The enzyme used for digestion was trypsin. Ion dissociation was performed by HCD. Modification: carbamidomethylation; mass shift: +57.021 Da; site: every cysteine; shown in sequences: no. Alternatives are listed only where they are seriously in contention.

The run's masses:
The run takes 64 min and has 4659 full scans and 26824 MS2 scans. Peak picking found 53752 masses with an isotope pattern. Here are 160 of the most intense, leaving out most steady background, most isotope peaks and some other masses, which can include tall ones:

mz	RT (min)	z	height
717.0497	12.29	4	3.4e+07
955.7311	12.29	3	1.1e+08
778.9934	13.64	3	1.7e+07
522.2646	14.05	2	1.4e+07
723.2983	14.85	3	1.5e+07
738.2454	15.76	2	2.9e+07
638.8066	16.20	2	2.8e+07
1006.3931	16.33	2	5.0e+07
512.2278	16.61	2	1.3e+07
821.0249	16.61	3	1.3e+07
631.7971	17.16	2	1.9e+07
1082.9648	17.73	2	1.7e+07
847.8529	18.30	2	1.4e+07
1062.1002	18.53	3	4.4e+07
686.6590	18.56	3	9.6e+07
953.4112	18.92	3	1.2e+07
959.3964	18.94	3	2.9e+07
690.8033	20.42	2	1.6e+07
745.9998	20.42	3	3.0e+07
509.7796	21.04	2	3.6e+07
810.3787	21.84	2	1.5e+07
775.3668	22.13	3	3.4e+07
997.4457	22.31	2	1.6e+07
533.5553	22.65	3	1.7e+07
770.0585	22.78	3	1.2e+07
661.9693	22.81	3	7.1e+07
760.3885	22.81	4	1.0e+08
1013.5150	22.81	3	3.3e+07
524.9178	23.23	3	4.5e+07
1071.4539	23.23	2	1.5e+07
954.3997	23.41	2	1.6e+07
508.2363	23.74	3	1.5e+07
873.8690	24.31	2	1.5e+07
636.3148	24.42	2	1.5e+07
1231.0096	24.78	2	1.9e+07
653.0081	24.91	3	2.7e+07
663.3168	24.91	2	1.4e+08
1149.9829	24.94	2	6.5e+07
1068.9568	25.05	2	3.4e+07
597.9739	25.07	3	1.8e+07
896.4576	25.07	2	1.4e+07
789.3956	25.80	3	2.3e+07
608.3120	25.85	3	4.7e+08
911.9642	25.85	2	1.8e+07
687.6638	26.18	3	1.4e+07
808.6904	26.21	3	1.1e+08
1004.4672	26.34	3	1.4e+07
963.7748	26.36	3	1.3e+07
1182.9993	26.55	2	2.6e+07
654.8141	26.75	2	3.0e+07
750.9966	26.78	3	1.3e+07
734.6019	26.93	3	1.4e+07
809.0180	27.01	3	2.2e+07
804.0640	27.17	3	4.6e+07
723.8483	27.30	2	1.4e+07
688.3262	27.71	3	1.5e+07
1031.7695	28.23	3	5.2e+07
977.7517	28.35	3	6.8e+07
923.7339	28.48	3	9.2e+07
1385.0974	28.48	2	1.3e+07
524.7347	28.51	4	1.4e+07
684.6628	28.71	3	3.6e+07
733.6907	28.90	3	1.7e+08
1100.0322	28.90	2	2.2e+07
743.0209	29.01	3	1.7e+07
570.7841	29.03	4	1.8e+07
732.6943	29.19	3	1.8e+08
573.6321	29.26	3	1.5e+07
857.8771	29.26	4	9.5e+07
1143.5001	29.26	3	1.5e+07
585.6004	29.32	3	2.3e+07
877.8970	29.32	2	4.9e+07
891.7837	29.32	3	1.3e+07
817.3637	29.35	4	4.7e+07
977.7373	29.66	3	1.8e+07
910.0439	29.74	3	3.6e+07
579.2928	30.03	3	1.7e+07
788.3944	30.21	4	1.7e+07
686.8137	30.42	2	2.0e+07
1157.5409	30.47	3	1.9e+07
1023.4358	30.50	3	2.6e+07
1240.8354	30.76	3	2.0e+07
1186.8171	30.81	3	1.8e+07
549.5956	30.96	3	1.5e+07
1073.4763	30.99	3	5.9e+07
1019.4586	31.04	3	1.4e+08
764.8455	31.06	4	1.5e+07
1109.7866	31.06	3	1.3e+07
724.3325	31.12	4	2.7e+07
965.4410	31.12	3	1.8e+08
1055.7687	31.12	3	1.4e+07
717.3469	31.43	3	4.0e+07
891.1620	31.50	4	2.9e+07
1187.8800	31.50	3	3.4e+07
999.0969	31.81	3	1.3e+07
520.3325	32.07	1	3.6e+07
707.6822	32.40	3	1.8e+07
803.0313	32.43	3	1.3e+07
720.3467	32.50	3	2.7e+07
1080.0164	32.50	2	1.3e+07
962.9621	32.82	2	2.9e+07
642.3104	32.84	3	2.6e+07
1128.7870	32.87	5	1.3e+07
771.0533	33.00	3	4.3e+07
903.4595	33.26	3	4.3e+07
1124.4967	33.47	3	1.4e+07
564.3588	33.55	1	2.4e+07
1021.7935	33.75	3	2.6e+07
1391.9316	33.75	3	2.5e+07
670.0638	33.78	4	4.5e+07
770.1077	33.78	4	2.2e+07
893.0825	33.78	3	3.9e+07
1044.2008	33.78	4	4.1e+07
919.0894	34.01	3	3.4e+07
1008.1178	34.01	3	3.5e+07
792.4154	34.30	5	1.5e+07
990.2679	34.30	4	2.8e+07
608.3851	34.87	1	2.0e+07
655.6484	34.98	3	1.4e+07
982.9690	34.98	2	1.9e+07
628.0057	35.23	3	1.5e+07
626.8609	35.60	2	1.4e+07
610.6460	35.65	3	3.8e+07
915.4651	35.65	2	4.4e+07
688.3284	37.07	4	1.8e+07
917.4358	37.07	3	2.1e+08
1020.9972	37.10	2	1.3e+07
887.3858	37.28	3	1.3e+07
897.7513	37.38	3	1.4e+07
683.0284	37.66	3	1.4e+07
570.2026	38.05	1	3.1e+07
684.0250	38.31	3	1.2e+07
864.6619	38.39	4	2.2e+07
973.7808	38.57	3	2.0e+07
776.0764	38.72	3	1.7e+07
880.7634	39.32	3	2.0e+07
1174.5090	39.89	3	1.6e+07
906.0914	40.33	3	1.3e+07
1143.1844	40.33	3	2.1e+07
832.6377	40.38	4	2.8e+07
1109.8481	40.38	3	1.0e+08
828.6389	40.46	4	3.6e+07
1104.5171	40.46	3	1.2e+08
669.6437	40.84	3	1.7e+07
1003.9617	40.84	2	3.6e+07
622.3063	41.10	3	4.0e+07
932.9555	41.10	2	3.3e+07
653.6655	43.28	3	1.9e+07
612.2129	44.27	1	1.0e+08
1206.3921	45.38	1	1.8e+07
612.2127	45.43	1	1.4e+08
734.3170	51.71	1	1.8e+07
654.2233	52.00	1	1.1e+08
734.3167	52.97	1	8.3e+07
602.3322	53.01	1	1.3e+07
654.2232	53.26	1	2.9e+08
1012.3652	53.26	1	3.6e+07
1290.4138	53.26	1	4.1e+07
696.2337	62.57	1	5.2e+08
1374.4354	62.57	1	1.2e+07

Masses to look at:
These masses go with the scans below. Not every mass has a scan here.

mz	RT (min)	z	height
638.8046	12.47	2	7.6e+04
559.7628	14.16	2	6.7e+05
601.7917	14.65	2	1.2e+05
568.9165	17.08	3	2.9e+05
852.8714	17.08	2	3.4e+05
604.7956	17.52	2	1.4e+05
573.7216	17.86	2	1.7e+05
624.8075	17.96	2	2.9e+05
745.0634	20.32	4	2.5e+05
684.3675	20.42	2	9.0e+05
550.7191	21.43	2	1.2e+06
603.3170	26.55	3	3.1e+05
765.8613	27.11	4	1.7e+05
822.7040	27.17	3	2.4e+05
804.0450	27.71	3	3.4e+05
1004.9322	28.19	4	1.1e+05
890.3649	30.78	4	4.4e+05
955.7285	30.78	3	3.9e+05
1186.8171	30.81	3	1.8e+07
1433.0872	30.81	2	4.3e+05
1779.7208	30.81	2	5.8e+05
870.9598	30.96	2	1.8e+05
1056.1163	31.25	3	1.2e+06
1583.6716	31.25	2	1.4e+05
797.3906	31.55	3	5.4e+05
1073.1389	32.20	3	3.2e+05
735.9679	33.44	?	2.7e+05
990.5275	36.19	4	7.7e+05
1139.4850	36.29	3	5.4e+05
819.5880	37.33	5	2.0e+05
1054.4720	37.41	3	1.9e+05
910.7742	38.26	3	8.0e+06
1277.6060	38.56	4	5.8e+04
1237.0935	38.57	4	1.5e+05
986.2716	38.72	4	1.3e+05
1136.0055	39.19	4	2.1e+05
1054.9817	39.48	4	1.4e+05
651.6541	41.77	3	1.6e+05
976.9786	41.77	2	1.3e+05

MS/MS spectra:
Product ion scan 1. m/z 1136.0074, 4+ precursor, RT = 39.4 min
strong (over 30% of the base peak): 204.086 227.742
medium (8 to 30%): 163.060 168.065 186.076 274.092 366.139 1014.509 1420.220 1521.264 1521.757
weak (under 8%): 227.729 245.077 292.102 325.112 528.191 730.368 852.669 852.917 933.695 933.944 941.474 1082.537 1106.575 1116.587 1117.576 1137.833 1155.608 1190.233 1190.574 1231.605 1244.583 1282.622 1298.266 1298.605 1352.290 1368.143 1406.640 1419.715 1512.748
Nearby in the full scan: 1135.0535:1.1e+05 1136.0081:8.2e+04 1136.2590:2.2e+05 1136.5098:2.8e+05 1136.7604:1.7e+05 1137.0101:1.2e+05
Rank 1: DEIGNVSTSHLLILDDSVEMEIRPR with an N-glycan of about 1703 Da, composition not settled, fairly high
Matched peaks: y9+ at 1116.587, y10+ +D at 1231.605, y12++ +LD at 730.368, y20++ at 1155.608, b2+ +DE at 245.077, b16-H2O++ at 852.917, HexNAc-2H2O oxonium at 168.065, HexNAc-H2O oxonium at 186.076, HexNAc oxonium at 204.086, HexHexNAc oxonium at 366.139, Hex2HexNAc oxonium at 528.191, Y1+++ at 1014.509, Y4+++ at 1190.233, Y0++ at 1419.715, Y1++ at 1521.264, Y4+++ iso1 at 1190.574, Y0++ iso1 at 1420.220, Y1++ iso1 at 1521.757

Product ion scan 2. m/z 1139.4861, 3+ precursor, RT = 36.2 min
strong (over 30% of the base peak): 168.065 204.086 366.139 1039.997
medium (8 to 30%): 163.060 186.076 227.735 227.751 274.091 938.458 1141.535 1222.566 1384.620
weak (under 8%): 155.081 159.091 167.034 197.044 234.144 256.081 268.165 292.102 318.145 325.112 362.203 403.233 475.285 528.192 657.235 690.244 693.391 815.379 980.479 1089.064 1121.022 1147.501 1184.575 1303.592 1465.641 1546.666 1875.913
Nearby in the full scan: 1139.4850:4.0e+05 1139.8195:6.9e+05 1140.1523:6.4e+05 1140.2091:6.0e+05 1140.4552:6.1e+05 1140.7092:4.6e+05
Rank 1: YPGIFNSTTSDAFLQSK carrying about 1541 Da of N-glycan of unsettled composition, fairly high
Matched peaks: y2+ +SK at 234.144, y3+ +Q at 362.203, y4+ +L at 475.285, y6+ +AF at 693.391, y11+ at 1184.575, b3+ +YPG at 318.145, HexNAc-2H2O oxonium at 168.065, HexNAc-H2O oxonium at 186.076, HexNAc oxonium at 204.086, HexHexNAc oxonium at 366.139, Hex2HexNAc oxonium at 528.192, Y3+++ at 815.379, Y0++ at 938.458, Y1++ at 1039.997, Y2++ at 1141.535, Y3++ at 1222.566, Y4++ at 1303.592, Y0+ at 1875.913, int. PG at 155.081, int. PGI at 268.165

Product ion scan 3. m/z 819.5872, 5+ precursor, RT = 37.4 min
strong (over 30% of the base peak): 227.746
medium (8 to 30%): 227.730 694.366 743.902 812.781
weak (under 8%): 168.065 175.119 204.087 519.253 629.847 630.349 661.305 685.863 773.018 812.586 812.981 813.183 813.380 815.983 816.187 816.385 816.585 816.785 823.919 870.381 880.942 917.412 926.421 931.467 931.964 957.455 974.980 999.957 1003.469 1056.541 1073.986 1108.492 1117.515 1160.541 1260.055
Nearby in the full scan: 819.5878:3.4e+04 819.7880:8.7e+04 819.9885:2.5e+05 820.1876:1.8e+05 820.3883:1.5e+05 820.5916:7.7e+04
Rank 1: SPDCTHDNPLETRNITFFSTNCVEGTARGVVVATGDR, fairly high
Matched peaks: y1+ +R at 175.119, y5+ at 519.253, y13++ at 629.847, y14++ +E at 694.366, y15++ +V at 743.902, y16++ +C at 823.919, y17++ +N at 880.942, y18++ +T at 931.467, y19++ +S at 974.980, y29+++ at 1056.541, b16++ at 926.421, b17++ +F at 999.957, y14-NH3++ at 685.863, b16-H2O++ at 917.412, b19-NH3++ at 1108.492, precursor-H2O^5 at 815.983, precursor-NH3^5 at 816.187, y13++ iso1 at 630.349, precursor-NH3^5 iso1 at 816.385, precursor-NH3^5 iso2 at 816.585, precursor-NH3^5 iso3 at 816.785, y18++ iso1 at 931.964

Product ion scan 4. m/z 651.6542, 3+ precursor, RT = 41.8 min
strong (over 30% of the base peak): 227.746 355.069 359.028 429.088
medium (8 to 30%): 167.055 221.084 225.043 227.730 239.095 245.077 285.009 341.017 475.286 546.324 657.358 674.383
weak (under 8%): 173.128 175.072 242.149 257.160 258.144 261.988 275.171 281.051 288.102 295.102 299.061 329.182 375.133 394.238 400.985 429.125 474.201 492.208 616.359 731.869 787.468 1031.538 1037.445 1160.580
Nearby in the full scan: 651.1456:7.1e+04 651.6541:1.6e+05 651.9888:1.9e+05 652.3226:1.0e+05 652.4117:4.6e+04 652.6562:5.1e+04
Rank 1: SSMSVTSLEDELQASIQK, high
Matched peaks: y2+ +QK at 275.171, y4+ +SI at 475.286, y5+ +A at 546.324, y6+ +Q at 674.383, y7+ +L at 787.468, y7++ at 394.238, y9+ +DE at 1031.538, y10+ +E at 1160.580, b2+ +SS at 175.072, b5+ +MSV at 492.208, b10+ at 1037.445, y2-H2O+ at 257.160, y2-NH3+ at 258.144, y6-NH3+ at 657.358, y6-NH3++ at 329.182, b3-H2O+ at 288.102, b4-H2O+ at 375.133, b5-H2O+ at 474.201

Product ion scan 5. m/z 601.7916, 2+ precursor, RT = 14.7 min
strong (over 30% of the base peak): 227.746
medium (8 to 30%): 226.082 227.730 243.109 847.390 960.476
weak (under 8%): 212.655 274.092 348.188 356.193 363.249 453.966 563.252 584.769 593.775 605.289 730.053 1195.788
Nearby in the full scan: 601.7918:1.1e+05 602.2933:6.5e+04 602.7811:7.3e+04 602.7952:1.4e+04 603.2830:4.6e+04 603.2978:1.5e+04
Rank 1: NQLNQEQNSK, fairly high
Matched peaks: y3+ +NSK at 348.188, y5+ +EQ at 605.289, y7+ +NQ at 847.390, y8+ +L at 960.476, b2+ +NQ at 243.109, b3+ +L at 356.193, b2-NH3+ at 226.082

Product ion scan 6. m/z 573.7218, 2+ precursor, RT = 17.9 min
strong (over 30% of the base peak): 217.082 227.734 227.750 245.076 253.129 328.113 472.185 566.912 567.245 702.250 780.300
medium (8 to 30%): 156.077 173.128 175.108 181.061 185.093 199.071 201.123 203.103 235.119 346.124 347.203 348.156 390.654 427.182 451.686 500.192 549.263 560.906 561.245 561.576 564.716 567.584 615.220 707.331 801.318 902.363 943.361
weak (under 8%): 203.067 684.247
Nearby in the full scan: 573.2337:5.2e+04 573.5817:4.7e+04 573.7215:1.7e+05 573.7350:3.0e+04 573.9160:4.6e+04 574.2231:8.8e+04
Rank 1: DETVSDCSPH, high
Matched peaks: y1+ +H at 156.077, y2+ +P at 253.129, y4+ +CS at 500.192, y5+ +D at 615.220, y6+ +S at 702.250, y7+ +V at 801.318, y8+ +T at 902.363, y8++ at 451.686, b2+ +DE at 245.076, b3+ +T at 346.124, y2-H2O+ at 235.119, b3-H2O+ at 328.113, b4-H2O+ at 427.182, a2+ at 217.082, precursor-H2O++ at 564.716, int. TV-CO at 173.128, int. SP at 185.093, int. TV at 201.123, int. SD at 203.067

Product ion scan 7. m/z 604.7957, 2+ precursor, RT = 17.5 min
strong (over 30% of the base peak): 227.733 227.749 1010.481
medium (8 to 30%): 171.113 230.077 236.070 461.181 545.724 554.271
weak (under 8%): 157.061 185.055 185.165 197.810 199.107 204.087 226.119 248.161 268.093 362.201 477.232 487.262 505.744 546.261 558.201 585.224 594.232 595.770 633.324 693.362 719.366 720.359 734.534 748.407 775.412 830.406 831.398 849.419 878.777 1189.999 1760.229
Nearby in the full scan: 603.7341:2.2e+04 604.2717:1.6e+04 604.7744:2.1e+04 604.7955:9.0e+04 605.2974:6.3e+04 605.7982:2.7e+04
Rank 1: TPPQRPAPQGC, medium
Matched peaks: y2+ +GC at 236.070, y4+ +PQ at 461.181, y9+ at 1010.481, y9++ at 505.744, y10++ +P at 554.271, b2+ +TP at 199.107, b7+ at 748.407, b9++ +PQ at 487.262, a2+ at 171.113

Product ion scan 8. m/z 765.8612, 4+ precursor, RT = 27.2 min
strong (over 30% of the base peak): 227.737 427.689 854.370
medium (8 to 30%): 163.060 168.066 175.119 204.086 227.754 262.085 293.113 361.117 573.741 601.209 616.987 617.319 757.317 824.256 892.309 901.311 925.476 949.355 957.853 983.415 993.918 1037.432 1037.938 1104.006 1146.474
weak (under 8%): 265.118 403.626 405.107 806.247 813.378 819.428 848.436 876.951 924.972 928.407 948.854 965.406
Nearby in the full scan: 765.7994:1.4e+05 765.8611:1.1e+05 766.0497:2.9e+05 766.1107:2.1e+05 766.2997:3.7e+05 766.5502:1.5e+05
Rank 1: AVAGGPGGGPGCCGGPGGGGGSGGGGGPTGGLRPLQR, low
Matched peaks: y1+ +R at 175.119, y19++ at 819.428, y22++ +PGG at 924.972, y22+++ at 616.987, y22+++ iso1 at 617.319, y22++ iso1 at 925.476

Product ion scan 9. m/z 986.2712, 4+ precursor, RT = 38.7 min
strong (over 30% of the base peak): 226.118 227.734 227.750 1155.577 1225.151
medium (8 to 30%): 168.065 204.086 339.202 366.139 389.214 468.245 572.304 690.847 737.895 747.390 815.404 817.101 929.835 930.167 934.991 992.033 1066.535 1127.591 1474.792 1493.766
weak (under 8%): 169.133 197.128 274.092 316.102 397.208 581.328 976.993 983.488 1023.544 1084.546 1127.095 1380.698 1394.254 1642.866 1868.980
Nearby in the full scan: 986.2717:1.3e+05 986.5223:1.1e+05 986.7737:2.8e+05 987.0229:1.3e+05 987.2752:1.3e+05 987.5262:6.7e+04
Rank 1: (-17.03)-QPTLHGPTPATAPQLPVAEALPEPAPPKEPSGPLPEQAK, fairly high
Matched peaks: y5+ at 572.304, y10+ at 1023.544, y14+ at 1474.792, y14++ at 737.895, y16+ +PA at 1642.866, y18+ +PE at 1868.980, y18++ at 934.991, y22++ at 1127.095, y24++ +PV at 1225.151, y24+++ at 817.101, y27++ +PQL at 1394.254, y27+++ at 929.835, b8+ at 815.404, b10+ +PA at 983.488, b11+ +T at 1084.546, b12+ +A at 1155.577, b14+ +PQ at 1380.698, b14++ at 690.847, b15+ +L at 1493.766, b15++ at 747.390, b11-H2O+ at 1066.535, a12+ at 1127.591, int. PV-CO at 169.133, int. PV at 197.128, int. PQ at 226.118, int. PQL at 339.202, int. PVAE at 397.208, int. LPEQ at 468.245, int. PVAEAL at 581.328, y27+++ iso1 at 930.167

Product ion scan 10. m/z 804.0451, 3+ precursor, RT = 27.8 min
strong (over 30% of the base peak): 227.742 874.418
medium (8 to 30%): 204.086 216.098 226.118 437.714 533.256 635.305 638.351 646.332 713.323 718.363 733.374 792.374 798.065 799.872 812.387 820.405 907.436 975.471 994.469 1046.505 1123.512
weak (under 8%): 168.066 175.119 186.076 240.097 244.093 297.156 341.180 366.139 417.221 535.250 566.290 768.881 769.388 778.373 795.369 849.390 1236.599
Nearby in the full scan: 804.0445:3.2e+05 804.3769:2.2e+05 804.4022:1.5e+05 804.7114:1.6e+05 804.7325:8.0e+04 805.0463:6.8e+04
Rank 1: SQNSPQAVSTSSLESSSSIEQEK, high
Matched peaks: y4+ at 533.256, y6+ +SI at 733.374, y7+ +S at 820.405, y8+ +S at 907.436, y9+ +S at 994.469, y10+ +E at 1123.512, y11+ +L at 1236.599, y15++ at 799.872, b2+ +SQ at 216.098, b7+ at 713.323, b8+ +V at 812.387, b8-NH3+ at 795.369, int. PQA at 297.156
Looks chimeric with: LPSPTAAPQQSASQATPMTQGQGR (3+), giving y1+ at 175.119, y4+ at 417.221, b7+ at 638.351, y8+ at 874.418, y9+ at 975.471, y10+ at 1046.505

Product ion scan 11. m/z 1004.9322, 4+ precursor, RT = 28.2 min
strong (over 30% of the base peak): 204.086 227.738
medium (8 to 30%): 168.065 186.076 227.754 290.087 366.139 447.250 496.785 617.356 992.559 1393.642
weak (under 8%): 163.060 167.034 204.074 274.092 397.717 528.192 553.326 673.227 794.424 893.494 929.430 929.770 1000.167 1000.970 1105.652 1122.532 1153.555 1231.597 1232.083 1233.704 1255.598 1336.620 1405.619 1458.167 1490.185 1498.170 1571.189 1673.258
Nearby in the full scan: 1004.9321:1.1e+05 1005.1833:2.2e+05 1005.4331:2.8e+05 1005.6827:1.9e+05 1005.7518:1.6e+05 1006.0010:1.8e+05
Rank 1: unidentified

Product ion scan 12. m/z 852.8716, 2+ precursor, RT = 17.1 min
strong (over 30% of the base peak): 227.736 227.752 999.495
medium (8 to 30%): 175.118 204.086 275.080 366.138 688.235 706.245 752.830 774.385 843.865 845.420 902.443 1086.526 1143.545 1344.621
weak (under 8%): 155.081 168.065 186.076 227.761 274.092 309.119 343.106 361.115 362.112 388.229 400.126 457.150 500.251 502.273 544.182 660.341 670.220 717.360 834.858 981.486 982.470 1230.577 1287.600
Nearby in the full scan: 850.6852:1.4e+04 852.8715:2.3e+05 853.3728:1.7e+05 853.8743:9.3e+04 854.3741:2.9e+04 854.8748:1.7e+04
Rank 1: EACGGSGSPGAGGGTNGGVR, high
Matched peaks: y1+ +R at 175.118, y4+ +GGV at 388.229, y5+ +N at 502.273, y7+ +GT at 660.341, y8+ +G at 717.360, y9+ +G at 774.385, y10+ +A at 845.420, y11+ +G at 902.443, y12+ +P at 999.495, y12++ at 500.251, y13+ +S at 1086.526, y14+ +G at 1143.545, y15+ +S at 1230.577, y16+ +G at 1287.600, y17+ +G at 1344.621, y18++ +C at 752.830, b3+ +EAC at 361.115, b8+ at 706.245, y12-H2O+ at 981.486, y12-NH3+ at 982.470, b3-H2O+ at 343.106, b4-H2O+ at 400.126, b5-H2O+ at 457.150, b6-H2O+ at 544.182, b8-H2O+ at 688.235, precursor-H2O++ at 843.865, int. PG at 155.081, int. CGG at 275.080, int. CGGS at 362.112

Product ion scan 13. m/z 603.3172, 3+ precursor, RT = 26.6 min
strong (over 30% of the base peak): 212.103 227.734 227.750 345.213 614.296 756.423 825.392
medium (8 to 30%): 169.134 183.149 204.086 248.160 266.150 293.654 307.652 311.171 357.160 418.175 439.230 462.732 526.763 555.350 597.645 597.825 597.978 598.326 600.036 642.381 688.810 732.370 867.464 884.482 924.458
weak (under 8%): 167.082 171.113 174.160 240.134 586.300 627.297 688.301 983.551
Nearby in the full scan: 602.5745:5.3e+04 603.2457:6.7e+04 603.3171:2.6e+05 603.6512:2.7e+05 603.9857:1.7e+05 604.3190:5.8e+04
Rank 1: KECPVPNVQNSPIPTK, high
Matched peaks: y2+ +TK at 248.160, y3+ +P at 345.213, y5+ +PI at 555.350, y6+ +S at 642.381, y7+ +N at 756.423, y8+ +Q at 884.482, y9+ +V at 983.551, y11++ +PN at 597.825, b3+ +KEC at 418.175, b5+ +PV at 614.296, b5++ at 307.652, b7+ +PN at 825.392, b8+ +V at 924.458, b8++ at 462.732, b9++ +Q at 526.763, b11++ +NS at 627.297, b13++ +PI at 732.370, b2-H2O+ at 240.134, a5+ at 586.300, precursor-NH3+++ at 597.645, int. PN at 212.103, int. VPN at 311.171, int. CPV at 357.160, int. PNVQ at 439.230, precursor-NH3+++ iso1 at 597.978, y11++ iso1 at 598.326

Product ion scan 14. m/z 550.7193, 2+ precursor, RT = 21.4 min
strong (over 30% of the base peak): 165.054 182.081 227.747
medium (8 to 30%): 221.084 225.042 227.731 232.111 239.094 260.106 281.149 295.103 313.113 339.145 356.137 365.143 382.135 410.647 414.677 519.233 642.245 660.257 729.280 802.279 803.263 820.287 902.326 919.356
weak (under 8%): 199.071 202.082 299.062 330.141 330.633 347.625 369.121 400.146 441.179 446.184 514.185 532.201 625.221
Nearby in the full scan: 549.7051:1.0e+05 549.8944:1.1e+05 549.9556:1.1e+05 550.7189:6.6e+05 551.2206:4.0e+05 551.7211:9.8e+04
Rank 1: ESNSNQCVY, high
Matched peaks: y1+ +Y at 182.081, y2+ +V at 281.149, y3+ +C at 441.179, b5+ at 532.201, b6+ +Q at 660.257, b7+ +C at 820.287, b8+ +V at 919.356, b2-H2O+ at 199.071, b3-H2O+ at 313.113, b4-H2O+ at 400.146, b5-H2O+ at 514.185, b6-H2O+ at 642.245, b7-H2O+ at 802.279, b7-NH3+ at 803.263, b8-NH3+ at 902.326, int. SN at 202.082, int. CV-CO at 232.111, int. CV at 260.106, int. SNQ at 330.141

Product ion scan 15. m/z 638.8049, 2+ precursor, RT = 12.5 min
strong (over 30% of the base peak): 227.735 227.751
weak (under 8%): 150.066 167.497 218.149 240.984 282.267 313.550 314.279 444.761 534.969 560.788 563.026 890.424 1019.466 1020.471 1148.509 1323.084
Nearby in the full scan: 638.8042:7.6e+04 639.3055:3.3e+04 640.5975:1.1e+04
Rank 1: KEESAGEEQAAK, fairly high
Matched peaks: y2+ +AK at 218.149, y9+ at 890.424, y10+ +E at 1019.466, y11+ +E at 1148.509, y10+ iso1 at 1020.471

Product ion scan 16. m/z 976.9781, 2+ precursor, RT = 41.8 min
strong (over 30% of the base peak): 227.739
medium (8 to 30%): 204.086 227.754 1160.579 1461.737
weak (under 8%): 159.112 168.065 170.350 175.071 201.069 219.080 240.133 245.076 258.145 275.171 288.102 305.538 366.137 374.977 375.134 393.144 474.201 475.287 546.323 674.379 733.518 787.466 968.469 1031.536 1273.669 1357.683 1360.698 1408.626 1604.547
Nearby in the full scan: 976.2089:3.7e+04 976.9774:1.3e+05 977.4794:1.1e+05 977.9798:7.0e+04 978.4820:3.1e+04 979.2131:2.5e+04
The same neutral mass as scan 4, at another charge and at about the same time. Shared peaks include that scan's b2+, y2+, y4+, y5+, y6+, y7+, y9+ and y10+.
Rank 1: SSMSVTSLEDELQASIQK, high
Matched peaks: y2+ +QK at 275.171, y4+ +SI at 475.287, y5+ +A at 546.323, y6+ +Q at 674.379, y7+ +L at 787.466, y9+ +DE at 1031.536, y10+ +E at 1160.579, y11+ +L at 1273.669, y12+ +S at 1360.698, y13+ +T at 1461.737, b2+ +SS at 175.071, b4+ +MS at 393.144, y2-NH3+ at 258.145, b3-H2O+ at 288.102, b4-H2O+ at 375.134, b5-H2O+ at 474.201, precursor-NH3++ at 968.469

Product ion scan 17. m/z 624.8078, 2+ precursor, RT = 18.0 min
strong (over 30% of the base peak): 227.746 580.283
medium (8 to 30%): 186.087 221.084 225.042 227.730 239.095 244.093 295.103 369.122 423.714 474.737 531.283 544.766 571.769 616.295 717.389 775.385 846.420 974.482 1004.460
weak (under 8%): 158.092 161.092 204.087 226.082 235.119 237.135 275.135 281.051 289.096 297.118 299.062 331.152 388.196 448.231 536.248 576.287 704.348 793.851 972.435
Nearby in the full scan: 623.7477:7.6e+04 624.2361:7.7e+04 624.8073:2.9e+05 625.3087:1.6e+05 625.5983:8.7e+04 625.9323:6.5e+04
Rank 1: NPHVQQAAQNAA, high
Matched peaks: y2+ +AA at 161.092, y3+ +N at 275.135, b4+ at 448.231, b5+ +Q at 576.287, b6+ +Q at 704.348, b7+ +A at 775.385, b7++ at 388.196, b8+ +A at 846.420, b8++ at 423.714, b9+ +Q at 974.482, b10++ +N at 544.766, b11++ +A at 580.283, b3-H2O+ at 331.152, b10-NH3++ at 536.248, b11-NH3++ at 571.769, precursor-NH3++ at 616.295

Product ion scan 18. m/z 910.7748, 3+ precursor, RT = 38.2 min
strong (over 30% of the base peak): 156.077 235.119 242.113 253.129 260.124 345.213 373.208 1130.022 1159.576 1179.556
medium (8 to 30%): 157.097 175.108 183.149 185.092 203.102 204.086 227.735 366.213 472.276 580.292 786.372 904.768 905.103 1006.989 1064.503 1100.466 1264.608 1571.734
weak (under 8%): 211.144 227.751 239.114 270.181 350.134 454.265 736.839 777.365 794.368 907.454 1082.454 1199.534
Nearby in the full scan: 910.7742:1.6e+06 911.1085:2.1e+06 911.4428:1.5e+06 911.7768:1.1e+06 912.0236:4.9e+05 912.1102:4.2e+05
Rank 1: not identified

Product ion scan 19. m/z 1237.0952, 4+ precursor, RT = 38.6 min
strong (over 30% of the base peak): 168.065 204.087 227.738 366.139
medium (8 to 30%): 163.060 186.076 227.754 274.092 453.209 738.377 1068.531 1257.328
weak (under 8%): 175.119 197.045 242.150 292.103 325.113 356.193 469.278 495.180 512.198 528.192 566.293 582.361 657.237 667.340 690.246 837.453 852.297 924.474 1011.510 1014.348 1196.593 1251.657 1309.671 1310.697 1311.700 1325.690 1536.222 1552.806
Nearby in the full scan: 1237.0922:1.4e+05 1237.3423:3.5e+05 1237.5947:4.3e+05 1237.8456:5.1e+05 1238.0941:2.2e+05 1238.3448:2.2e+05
Rank 1: none found

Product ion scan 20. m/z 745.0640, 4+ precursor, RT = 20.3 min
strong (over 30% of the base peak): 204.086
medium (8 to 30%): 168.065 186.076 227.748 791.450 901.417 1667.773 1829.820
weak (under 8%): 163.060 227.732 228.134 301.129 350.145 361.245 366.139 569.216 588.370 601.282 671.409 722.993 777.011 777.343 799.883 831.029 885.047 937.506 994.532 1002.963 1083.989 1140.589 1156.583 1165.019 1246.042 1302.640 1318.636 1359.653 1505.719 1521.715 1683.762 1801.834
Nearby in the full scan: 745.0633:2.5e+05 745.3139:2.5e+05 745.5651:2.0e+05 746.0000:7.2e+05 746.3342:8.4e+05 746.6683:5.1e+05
Rank 1: no confident match

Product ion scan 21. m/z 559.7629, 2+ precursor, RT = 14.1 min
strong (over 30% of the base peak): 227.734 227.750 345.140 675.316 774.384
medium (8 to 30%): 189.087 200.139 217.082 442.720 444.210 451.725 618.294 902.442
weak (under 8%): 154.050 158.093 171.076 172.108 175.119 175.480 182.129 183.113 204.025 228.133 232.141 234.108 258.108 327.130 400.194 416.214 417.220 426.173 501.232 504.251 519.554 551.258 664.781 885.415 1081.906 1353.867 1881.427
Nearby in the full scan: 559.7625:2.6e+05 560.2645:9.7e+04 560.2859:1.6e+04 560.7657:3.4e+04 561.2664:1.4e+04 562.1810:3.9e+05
Rank 1: SEQVGGGSGGAGR, high
Matched peaks: y1+ +R at 175.119, y2+ +G at 232.141, y5+ +GGA at 417.220, y6+ +S at 504.251, y8+ +GG at 618.294, y9+ +G at 675.316, y10+ +V at 774.384, y11+ +Q at 902.442, y11++ at 451.725, b2+ +SE at 217.082, b3+ +Q at 345.140, b4+ +V at 444.210, b5+ +G at 501.232, y1-NH3+ at 158.093, y5-NH3+ at 400.194, y11-NH3+ at 885.415, y11-H2O++ at 442.720, b3-H2O+ at 327.130, a2+ at 189.087, a4+ at 416.214, int. QV-CO at 200.139, int. QV at 228.133, int. EQ at 258.108

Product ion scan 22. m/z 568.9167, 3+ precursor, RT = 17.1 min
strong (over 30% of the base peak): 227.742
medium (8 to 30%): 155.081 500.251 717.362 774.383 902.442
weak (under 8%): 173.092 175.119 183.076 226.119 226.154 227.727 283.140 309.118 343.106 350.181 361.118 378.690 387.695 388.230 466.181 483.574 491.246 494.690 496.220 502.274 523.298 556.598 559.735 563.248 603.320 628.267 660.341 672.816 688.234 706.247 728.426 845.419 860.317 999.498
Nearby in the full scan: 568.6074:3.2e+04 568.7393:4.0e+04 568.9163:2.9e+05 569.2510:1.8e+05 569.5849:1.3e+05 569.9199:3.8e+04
Same neutral mass as scan 12, at another charge and at about the same time. Recurring here: scan 12's y5+, y7+, y8+, y9+, y10+, y11+, y12+ and y12++.
Rank 1: EACGGSGSPGAGGGTNGGVR, high
Matched peaks: y1+ +R at 175.119, y4+ +GGV at 388.230, y5+ +N at 502.274, y6+ +T at 603.320, y7+ +G at 660.341, y8+ +G at 717.362, y9+ +G at 774.383, y9++ at 387.695, y10+ +A at 845.419, y11+ +G at 902.442, y12+ +P at 999.498, y12++ at 500.251, y17++ at 672.816, b3+ +EAC at 361.118, b8+ at 706.247, b10+ +PG at 860.317, y8-H2O++ at 350.181, y9-H2O++ at 378.690, y12-H2O++ at 491.246, b2-H2O+ at 183.076, b3-H2O+ at 343.106, b8-H2O+ at 688.234, a2+ at 173.092, int. PG at 155.081, int. PGA at 226.119, int. PGAG at 283.140

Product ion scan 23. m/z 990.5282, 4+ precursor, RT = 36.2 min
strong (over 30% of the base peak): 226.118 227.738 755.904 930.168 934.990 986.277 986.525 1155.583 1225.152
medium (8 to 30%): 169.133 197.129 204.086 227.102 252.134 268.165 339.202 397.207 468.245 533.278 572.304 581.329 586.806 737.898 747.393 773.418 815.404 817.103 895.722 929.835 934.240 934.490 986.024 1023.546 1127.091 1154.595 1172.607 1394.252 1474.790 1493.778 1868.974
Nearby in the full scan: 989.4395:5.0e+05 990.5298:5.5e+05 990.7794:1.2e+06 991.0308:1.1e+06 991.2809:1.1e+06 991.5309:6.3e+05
Against scan 9, the neutral mass is about 17.03 Da heavier. Recurring here: scan 9's y14++, y18+, y18++, y22++, y24++, y24+++, y27++ and y27+++. Moved by the same mass, divided by the ion's charge: that scan's b12+ to 1172.607, b15++ to 755.904.
Rank 1: QPTLHGPTPATAPQLPVAEALPEPAPPKEPSGPLPEQAK, low
Matched peaks: y5+ at 572.304, y10+ at 1023.546, y14+ at 1474.790, y14++ at 737.898, y15++ +A at 773.418, y18+ +PEP at 1868.974, y18++ at 934.990, y22++ at 1127.091, y24++ +PV at 1225.152, y24+++ at 817.103, y27++ +PQL at 1394.252, y27+++ at 929.835, b2+ +QP at 226.118, b12+ at 1172.607, b12++ at 586.806, b15++ +PQL at 755.904, b8-NH3+ at 815.404, b12-H2O+ at 1154.595, b12-NH3+ at 1155.583, b15-NH3+ at 1493.778, b15-NH3++ at 747.393, precursor-H2O++++ at 986.024, precursor-NH3++++ at 986.277, int. PV-CO at 169.133, int. PV at 197.129, int. PE at 227.102, int. PVA at 268.165, int. PQL at 339.202, int. PVAE at 397.207, int. LPEQ at 468.245, int. PVAEAL at 581.329, y27+++ iso1 at 930.168, precursor-NH3++++ iso1 at 986.525

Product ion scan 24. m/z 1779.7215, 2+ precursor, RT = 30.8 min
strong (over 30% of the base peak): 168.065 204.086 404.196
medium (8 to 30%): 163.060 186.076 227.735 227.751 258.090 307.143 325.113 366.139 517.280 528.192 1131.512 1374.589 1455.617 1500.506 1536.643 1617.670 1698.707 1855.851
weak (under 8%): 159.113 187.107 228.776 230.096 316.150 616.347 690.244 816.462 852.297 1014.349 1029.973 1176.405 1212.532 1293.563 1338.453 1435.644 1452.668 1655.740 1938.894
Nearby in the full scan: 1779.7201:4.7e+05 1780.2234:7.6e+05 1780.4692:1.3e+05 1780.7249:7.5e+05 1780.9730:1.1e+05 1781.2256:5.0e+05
Rank 1: SVEFTSCN(+1702.58)DTVVIPCK, fairly high
Matched peaks: y2+ +CK at 307.143, y3+ +P at 404.196, y4+ +I at 517.280, y5+ +V at 616.347, y7+ +TV at 816.462, b2+ +SV at 187.107, b3+ +E at 316.150, b13+ at 1452.668, b13-NH3+ at 1435.644, a2+ at 159.113, HexNAc-2H2O oxonium at 168.065, HexNAc-H2O oxonium at 186.076, HexNAc oxonium at 204.086, HexHexNAc oxonium at 366.139, Hex2HexNAc oxonium at 528.192, Y1++ at 1029.973, Y2++ at 1131.512, Y3++ at 1212.532, Y4++ at 1293.563, Y5++ at 1374.589, Y0+ at 1855.851, int. PC-CO at 230.096, int. PC at 258.090

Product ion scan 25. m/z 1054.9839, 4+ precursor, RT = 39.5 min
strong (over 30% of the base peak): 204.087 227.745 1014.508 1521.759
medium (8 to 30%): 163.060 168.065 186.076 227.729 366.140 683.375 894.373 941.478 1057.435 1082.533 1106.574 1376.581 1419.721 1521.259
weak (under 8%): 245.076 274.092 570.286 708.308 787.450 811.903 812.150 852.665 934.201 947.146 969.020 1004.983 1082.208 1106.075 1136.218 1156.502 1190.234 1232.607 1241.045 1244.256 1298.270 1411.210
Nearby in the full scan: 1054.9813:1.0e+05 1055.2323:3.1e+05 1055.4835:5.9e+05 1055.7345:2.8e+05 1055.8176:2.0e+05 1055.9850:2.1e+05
Rank 1: unknown

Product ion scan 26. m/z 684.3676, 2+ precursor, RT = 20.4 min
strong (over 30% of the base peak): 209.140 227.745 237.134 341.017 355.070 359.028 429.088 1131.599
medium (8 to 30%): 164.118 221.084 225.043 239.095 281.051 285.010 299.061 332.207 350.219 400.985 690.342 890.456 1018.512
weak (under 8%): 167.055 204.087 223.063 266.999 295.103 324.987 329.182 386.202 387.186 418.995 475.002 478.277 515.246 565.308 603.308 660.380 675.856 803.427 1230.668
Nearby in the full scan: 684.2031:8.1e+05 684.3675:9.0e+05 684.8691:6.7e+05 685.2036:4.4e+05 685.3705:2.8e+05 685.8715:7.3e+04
Rank 1: HVIQSISAQQEK, high
Matched peaks: y5+ at 603.308, y6+ +S at 690.342, y7+ +I at 803.427, y8+ +S at 890.456, y9+ +Q at 1018.512, y10+ +I at 1131.599, y11+ +V at 1230.668, b2+ +HV at 237.134, b3+ +I at 350.219, b4+ +Q at 478.277, b5+ +S at 565.308, y3-H2O+ at 386.202, y3-NH3+ at 387.186, y4-NH3+ at 515.246, b3-H2O+ at 332.207, b6-H2O+ at 660.380, a2+ at 209.140, precursor-NH3++ at 675.856, int. IQS at 329.182

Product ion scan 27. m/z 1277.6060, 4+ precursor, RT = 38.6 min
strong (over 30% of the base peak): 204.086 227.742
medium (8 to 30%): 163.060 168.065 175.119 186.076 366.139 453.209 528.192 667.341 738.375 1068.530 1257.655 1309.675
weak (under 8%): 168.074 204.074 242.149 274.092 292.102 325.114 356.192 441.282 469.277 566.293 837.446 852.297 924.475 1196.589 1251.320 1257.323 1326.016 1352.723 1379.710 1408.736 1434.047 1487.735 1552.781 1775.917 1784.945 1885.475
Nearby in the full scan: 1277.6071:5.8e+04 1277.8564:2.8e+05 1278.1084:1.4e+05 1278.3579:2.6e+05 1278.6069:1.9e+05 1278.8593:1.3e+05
Rank 1: no peptide assigned

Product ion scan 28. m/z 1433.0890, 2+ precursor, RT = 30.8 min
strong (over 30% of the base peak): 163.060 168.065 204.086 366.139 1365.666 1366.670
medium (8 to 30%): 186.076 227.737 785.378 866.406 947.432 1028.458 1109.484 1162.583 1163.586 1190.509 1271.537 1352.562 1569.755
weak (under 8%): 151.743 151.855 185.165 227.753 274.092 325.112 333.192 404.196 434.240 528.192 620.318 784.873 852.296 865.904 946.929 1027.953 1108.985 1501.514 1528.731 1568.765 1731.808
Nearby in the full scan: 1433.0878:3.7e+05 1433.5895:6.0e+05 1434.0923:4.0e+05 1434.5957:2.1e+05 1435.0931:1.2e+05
Rank 1: VINDTWTWK carrying about 1703 Da of N-glycan of unsettled composition, fairly high
Matched peaks: y2+ +WK at 333.192, y3+ +T at 434.240, y4+ +W at 620.318, a2+ at 185.165, HexNAc-2H2O oxonium at 168.065, HexNAc-H2O oxonium at 186.076, HexNAc oxonium at 204.086, HexHexNAc oxonium at 366.139, Hex2HexNAc oxonium at 528.192, Y2++ at 784.873, Y3++ at 865.904, Y4++ at 946.929, Y5++ at 1027.953, Y0+ at 1162.583, Y1+ at 1365.666, Y2+ at 1568.765, Y2++ iso1 at 785.378, Y3++ iso1 at 866.406, Y5++ iso1 at 1028.458, Y0+ iso1 at 1163.586, Y1+ iso1 at 1366.670, Y2+ iso1 at 1569.755

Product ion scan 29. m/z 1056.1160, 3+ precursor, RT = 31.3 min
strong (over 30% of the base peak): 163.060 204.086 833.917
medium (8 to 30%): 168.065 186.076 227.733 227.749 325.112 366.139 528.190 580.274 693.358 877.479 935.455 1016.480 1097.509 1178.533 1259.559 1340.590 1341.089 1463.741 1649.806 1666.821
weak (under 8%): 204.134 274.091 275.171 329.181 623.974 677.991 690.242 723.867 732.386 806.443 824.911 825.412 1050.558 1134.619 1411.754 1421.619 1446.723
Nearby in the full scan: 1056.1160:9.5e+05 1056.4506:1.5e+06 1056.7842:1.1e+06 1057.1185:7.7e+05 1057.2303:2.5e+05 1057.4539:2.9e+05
Rank 1: QSN(+1702.58)GSIAIISSMAGK, fairly high
Matched peaks: y2+ +GK at 204.134, y3+ +A at 275.171, y6+ +SSM at 580.274, y7+ +I at 693.358, y8+ +I at 806.443, y9+ +A at 877.479, y12+ +GSI at 1134.619, HexNAc-2H2O oxonium at 168.065, HexNAc-H2O oxonium at 186.076, HexNAc oxonium at 204.086, HexHexNAc oxonium at 366.139, Hex2HexNAc oxonium at 528.190, Y2+++ at 623.974, Y3+++ at 677.991, Y1++ at 833.917, Y2++ at 935.455, Y3++ at 1016.480, Y4++ at 1097.509, Y5++ at 1178.533, Y0+ at 1463.741, Y1+ at 1666.821, int. GSIA at 329.181

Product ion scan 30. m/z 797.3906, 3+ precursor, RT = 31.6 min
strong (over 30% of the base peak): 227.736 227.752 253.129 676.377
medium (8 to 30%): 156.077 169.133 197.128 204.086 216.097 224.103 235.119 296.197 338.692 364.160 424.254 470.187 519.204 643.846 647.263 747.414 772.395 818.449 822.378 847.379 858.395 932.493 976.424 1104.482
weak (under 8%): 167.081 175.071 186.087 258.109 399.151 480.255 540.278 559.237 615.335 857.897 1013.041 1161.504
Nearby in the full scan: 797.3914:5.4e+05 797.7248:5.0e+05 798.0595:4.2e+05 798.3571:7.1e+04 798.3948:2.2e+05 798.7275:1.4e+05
Rank 1: SSSQEQSLEQGPSLNAAPVVQPH, high
Matched peaks: y1+ +H at 156.077, y2+ +P at 253.129, y4+ +VQ at 480.255, y6+ +PV at 676.377, y6++ at 338.692, y7+ +A at 747.414, y8+ +A at 818.449, y9+ +N at 932.493, y12++ +PSL at 615.335, y13++ +G at 643.846, y15++ +EQ at 772.395, b2+ +SS at 175.071, b5+ +SQE at 519.204, b6+ +Q at 647.263, b8+ +SL at 847.379, b9+ +E at 976.424, b10+ +Q at 1104.482, b11+ +G at 1161.504, y2-H2O+ at 235.119, y3-NH3+ at 364.160, int. PV-CO at 169.133, int. QG at 186.087, int. PV at 197.128, int. SQ at 216.097, int. QE at 258.109, int. PVV at 296.197, int. PVVQ at 424.254

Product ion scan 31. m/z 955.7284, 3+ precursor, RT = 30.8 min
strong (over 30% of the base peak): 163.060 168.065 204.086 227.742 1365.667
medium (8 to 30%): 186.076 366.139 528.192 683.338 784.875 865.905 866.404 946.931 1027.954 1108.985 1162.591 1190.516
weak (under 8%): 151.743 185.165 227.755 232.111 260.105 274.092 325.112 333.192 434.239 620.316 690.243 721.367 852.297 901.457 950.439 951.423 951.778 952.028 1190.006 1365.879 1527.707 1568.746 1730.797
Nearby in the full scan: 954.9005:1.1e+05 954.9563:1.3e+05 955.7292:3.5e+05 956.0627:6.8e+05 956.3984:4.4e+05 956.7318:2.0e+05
Rank 1: VIN(+1702.58)DTWTWK, fairly high
Matched peaks: y2+ +WK at 333.192, y3+ +T at 434.239, y4+ +W at 620.316, y5+ +T at 721.367, y7+ +ND at 950.439, a2+ at 185.165, HexNAc-2H2O oxonium at 168.065, HexNAc-H2O oxonium at 186.076, HexNAc oxonium at 204.086, HexHexNAc oxonium at 366.139, Hex2HexNAc oxonium at 528.192, Y1++ at 683.338, Y2++ at 784.875, Y3++ at 865.905, Y4++ at 946.931, Y5++ at 1027.954, Y0+ at 1162.591, Y1+ at 1365.667, Y2+ at 1568.746, Y3+ at 1730.797, Y3++ iso1 at 866.404

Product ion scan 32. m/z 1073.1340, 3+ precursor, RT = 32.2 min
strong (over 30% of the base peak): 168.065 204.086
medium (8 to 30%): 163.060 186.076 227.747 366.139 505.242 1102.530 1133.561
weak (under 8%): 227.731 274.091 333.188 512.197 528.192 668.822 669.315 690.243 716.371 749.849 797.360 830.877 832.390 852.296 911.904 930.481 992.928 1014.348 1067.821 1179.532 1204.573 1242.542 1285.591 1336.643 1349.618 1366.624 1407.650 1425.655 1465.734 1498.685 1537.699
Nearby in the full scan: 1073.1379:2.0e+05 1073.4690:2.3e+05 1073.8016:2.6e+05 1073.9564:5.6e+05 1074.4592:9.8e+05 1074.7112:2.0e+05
Rank 1: none found

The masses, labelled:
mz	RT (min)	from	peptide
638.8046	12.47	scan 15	KEESAGEEQAAK
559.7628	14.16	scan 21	SEQVGGGSGGAGR
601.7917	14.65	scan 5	NQLNQEQNSK
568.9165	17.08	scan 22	EACGGSGSPGAGGGTNGGVR
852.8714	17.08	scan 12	EACGGSGSPGAGGGTNGGVR
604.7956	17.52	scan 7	TPPQRPAPQGC (uncertain)
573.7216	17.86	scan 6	DETVSDCSPH
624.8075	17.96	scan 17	NPHVQQAAQNAA
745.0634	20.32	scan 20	not assigned
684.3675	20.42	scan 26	HVIQSISAQQEK
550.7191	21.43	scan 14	ESNSNQCVY
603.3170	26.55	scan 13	KECPVPNVQNSPIPTK
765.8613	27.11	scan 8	AVAGGPGGGPGCCGGPGGGGGSGGGGGPTGGLRPLQR (uncertain)
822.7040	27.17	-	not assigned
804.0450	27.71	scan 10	SQNSPQAVSTSSLESSSSIEQEK
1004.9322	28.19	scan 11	not assigned
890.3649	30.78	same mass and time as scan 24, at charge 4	SVEFTSCN(+1702.58)DTVVIPCK
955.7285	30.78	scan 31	VIN(+1702.58)DTWTWK
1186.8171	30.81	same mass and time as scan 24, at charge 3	SVEFTSCN(+1702.58)DTVVIPCK
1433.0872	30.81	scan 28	VINDTWTWK carrying about 1703 Da of N-glycan of unsettled composition
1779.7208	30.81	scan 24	SVEFTSCN(+1702.58)DTVVIPCK
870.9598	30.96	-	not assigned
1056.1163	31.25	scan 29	QSN(+1702.58)GSIAIISSMAGK
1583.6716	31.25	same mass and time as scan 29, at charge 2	QSN(+1702.58)GSIAIISSMAGK
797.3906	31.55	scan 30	SSSQEQSLEQGPSLNAAPVVQPH
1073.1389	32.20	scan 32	not assigned
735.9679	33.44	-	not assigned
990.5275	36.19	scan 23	QPTLHGPTPATAPQLPVAEALPEPAPPKEPSGPLPEQAK (uncertain)
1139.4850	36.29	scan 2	YPGIFNSTTSDAFLQSK carrying about 1541 Da of N-glycan of unsettled composition
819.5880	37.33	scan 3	SPDCTHDNPLETRNITFFSTNCVEGTARGVVVATGDR
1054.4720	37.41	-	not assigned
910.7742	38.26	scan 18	not assigned
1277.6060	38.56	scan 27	not assigned
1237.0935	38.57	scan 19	not assigned
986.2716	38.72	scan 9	(-17.03)-QPTLHGPTPATAPQLPVAEALPEPAPPKEPSGPLPEQAK
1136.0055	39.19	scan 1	DEIGNVSTSHLLILDDSVEMEIRPR with an N-glycan of about 1703 Da, composition not settled
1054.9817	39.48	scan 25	not assigned
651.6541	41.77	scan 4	SSMSVTSLEDELQASIQK
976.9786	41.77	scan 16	SSMSVTSLEDELQASIQK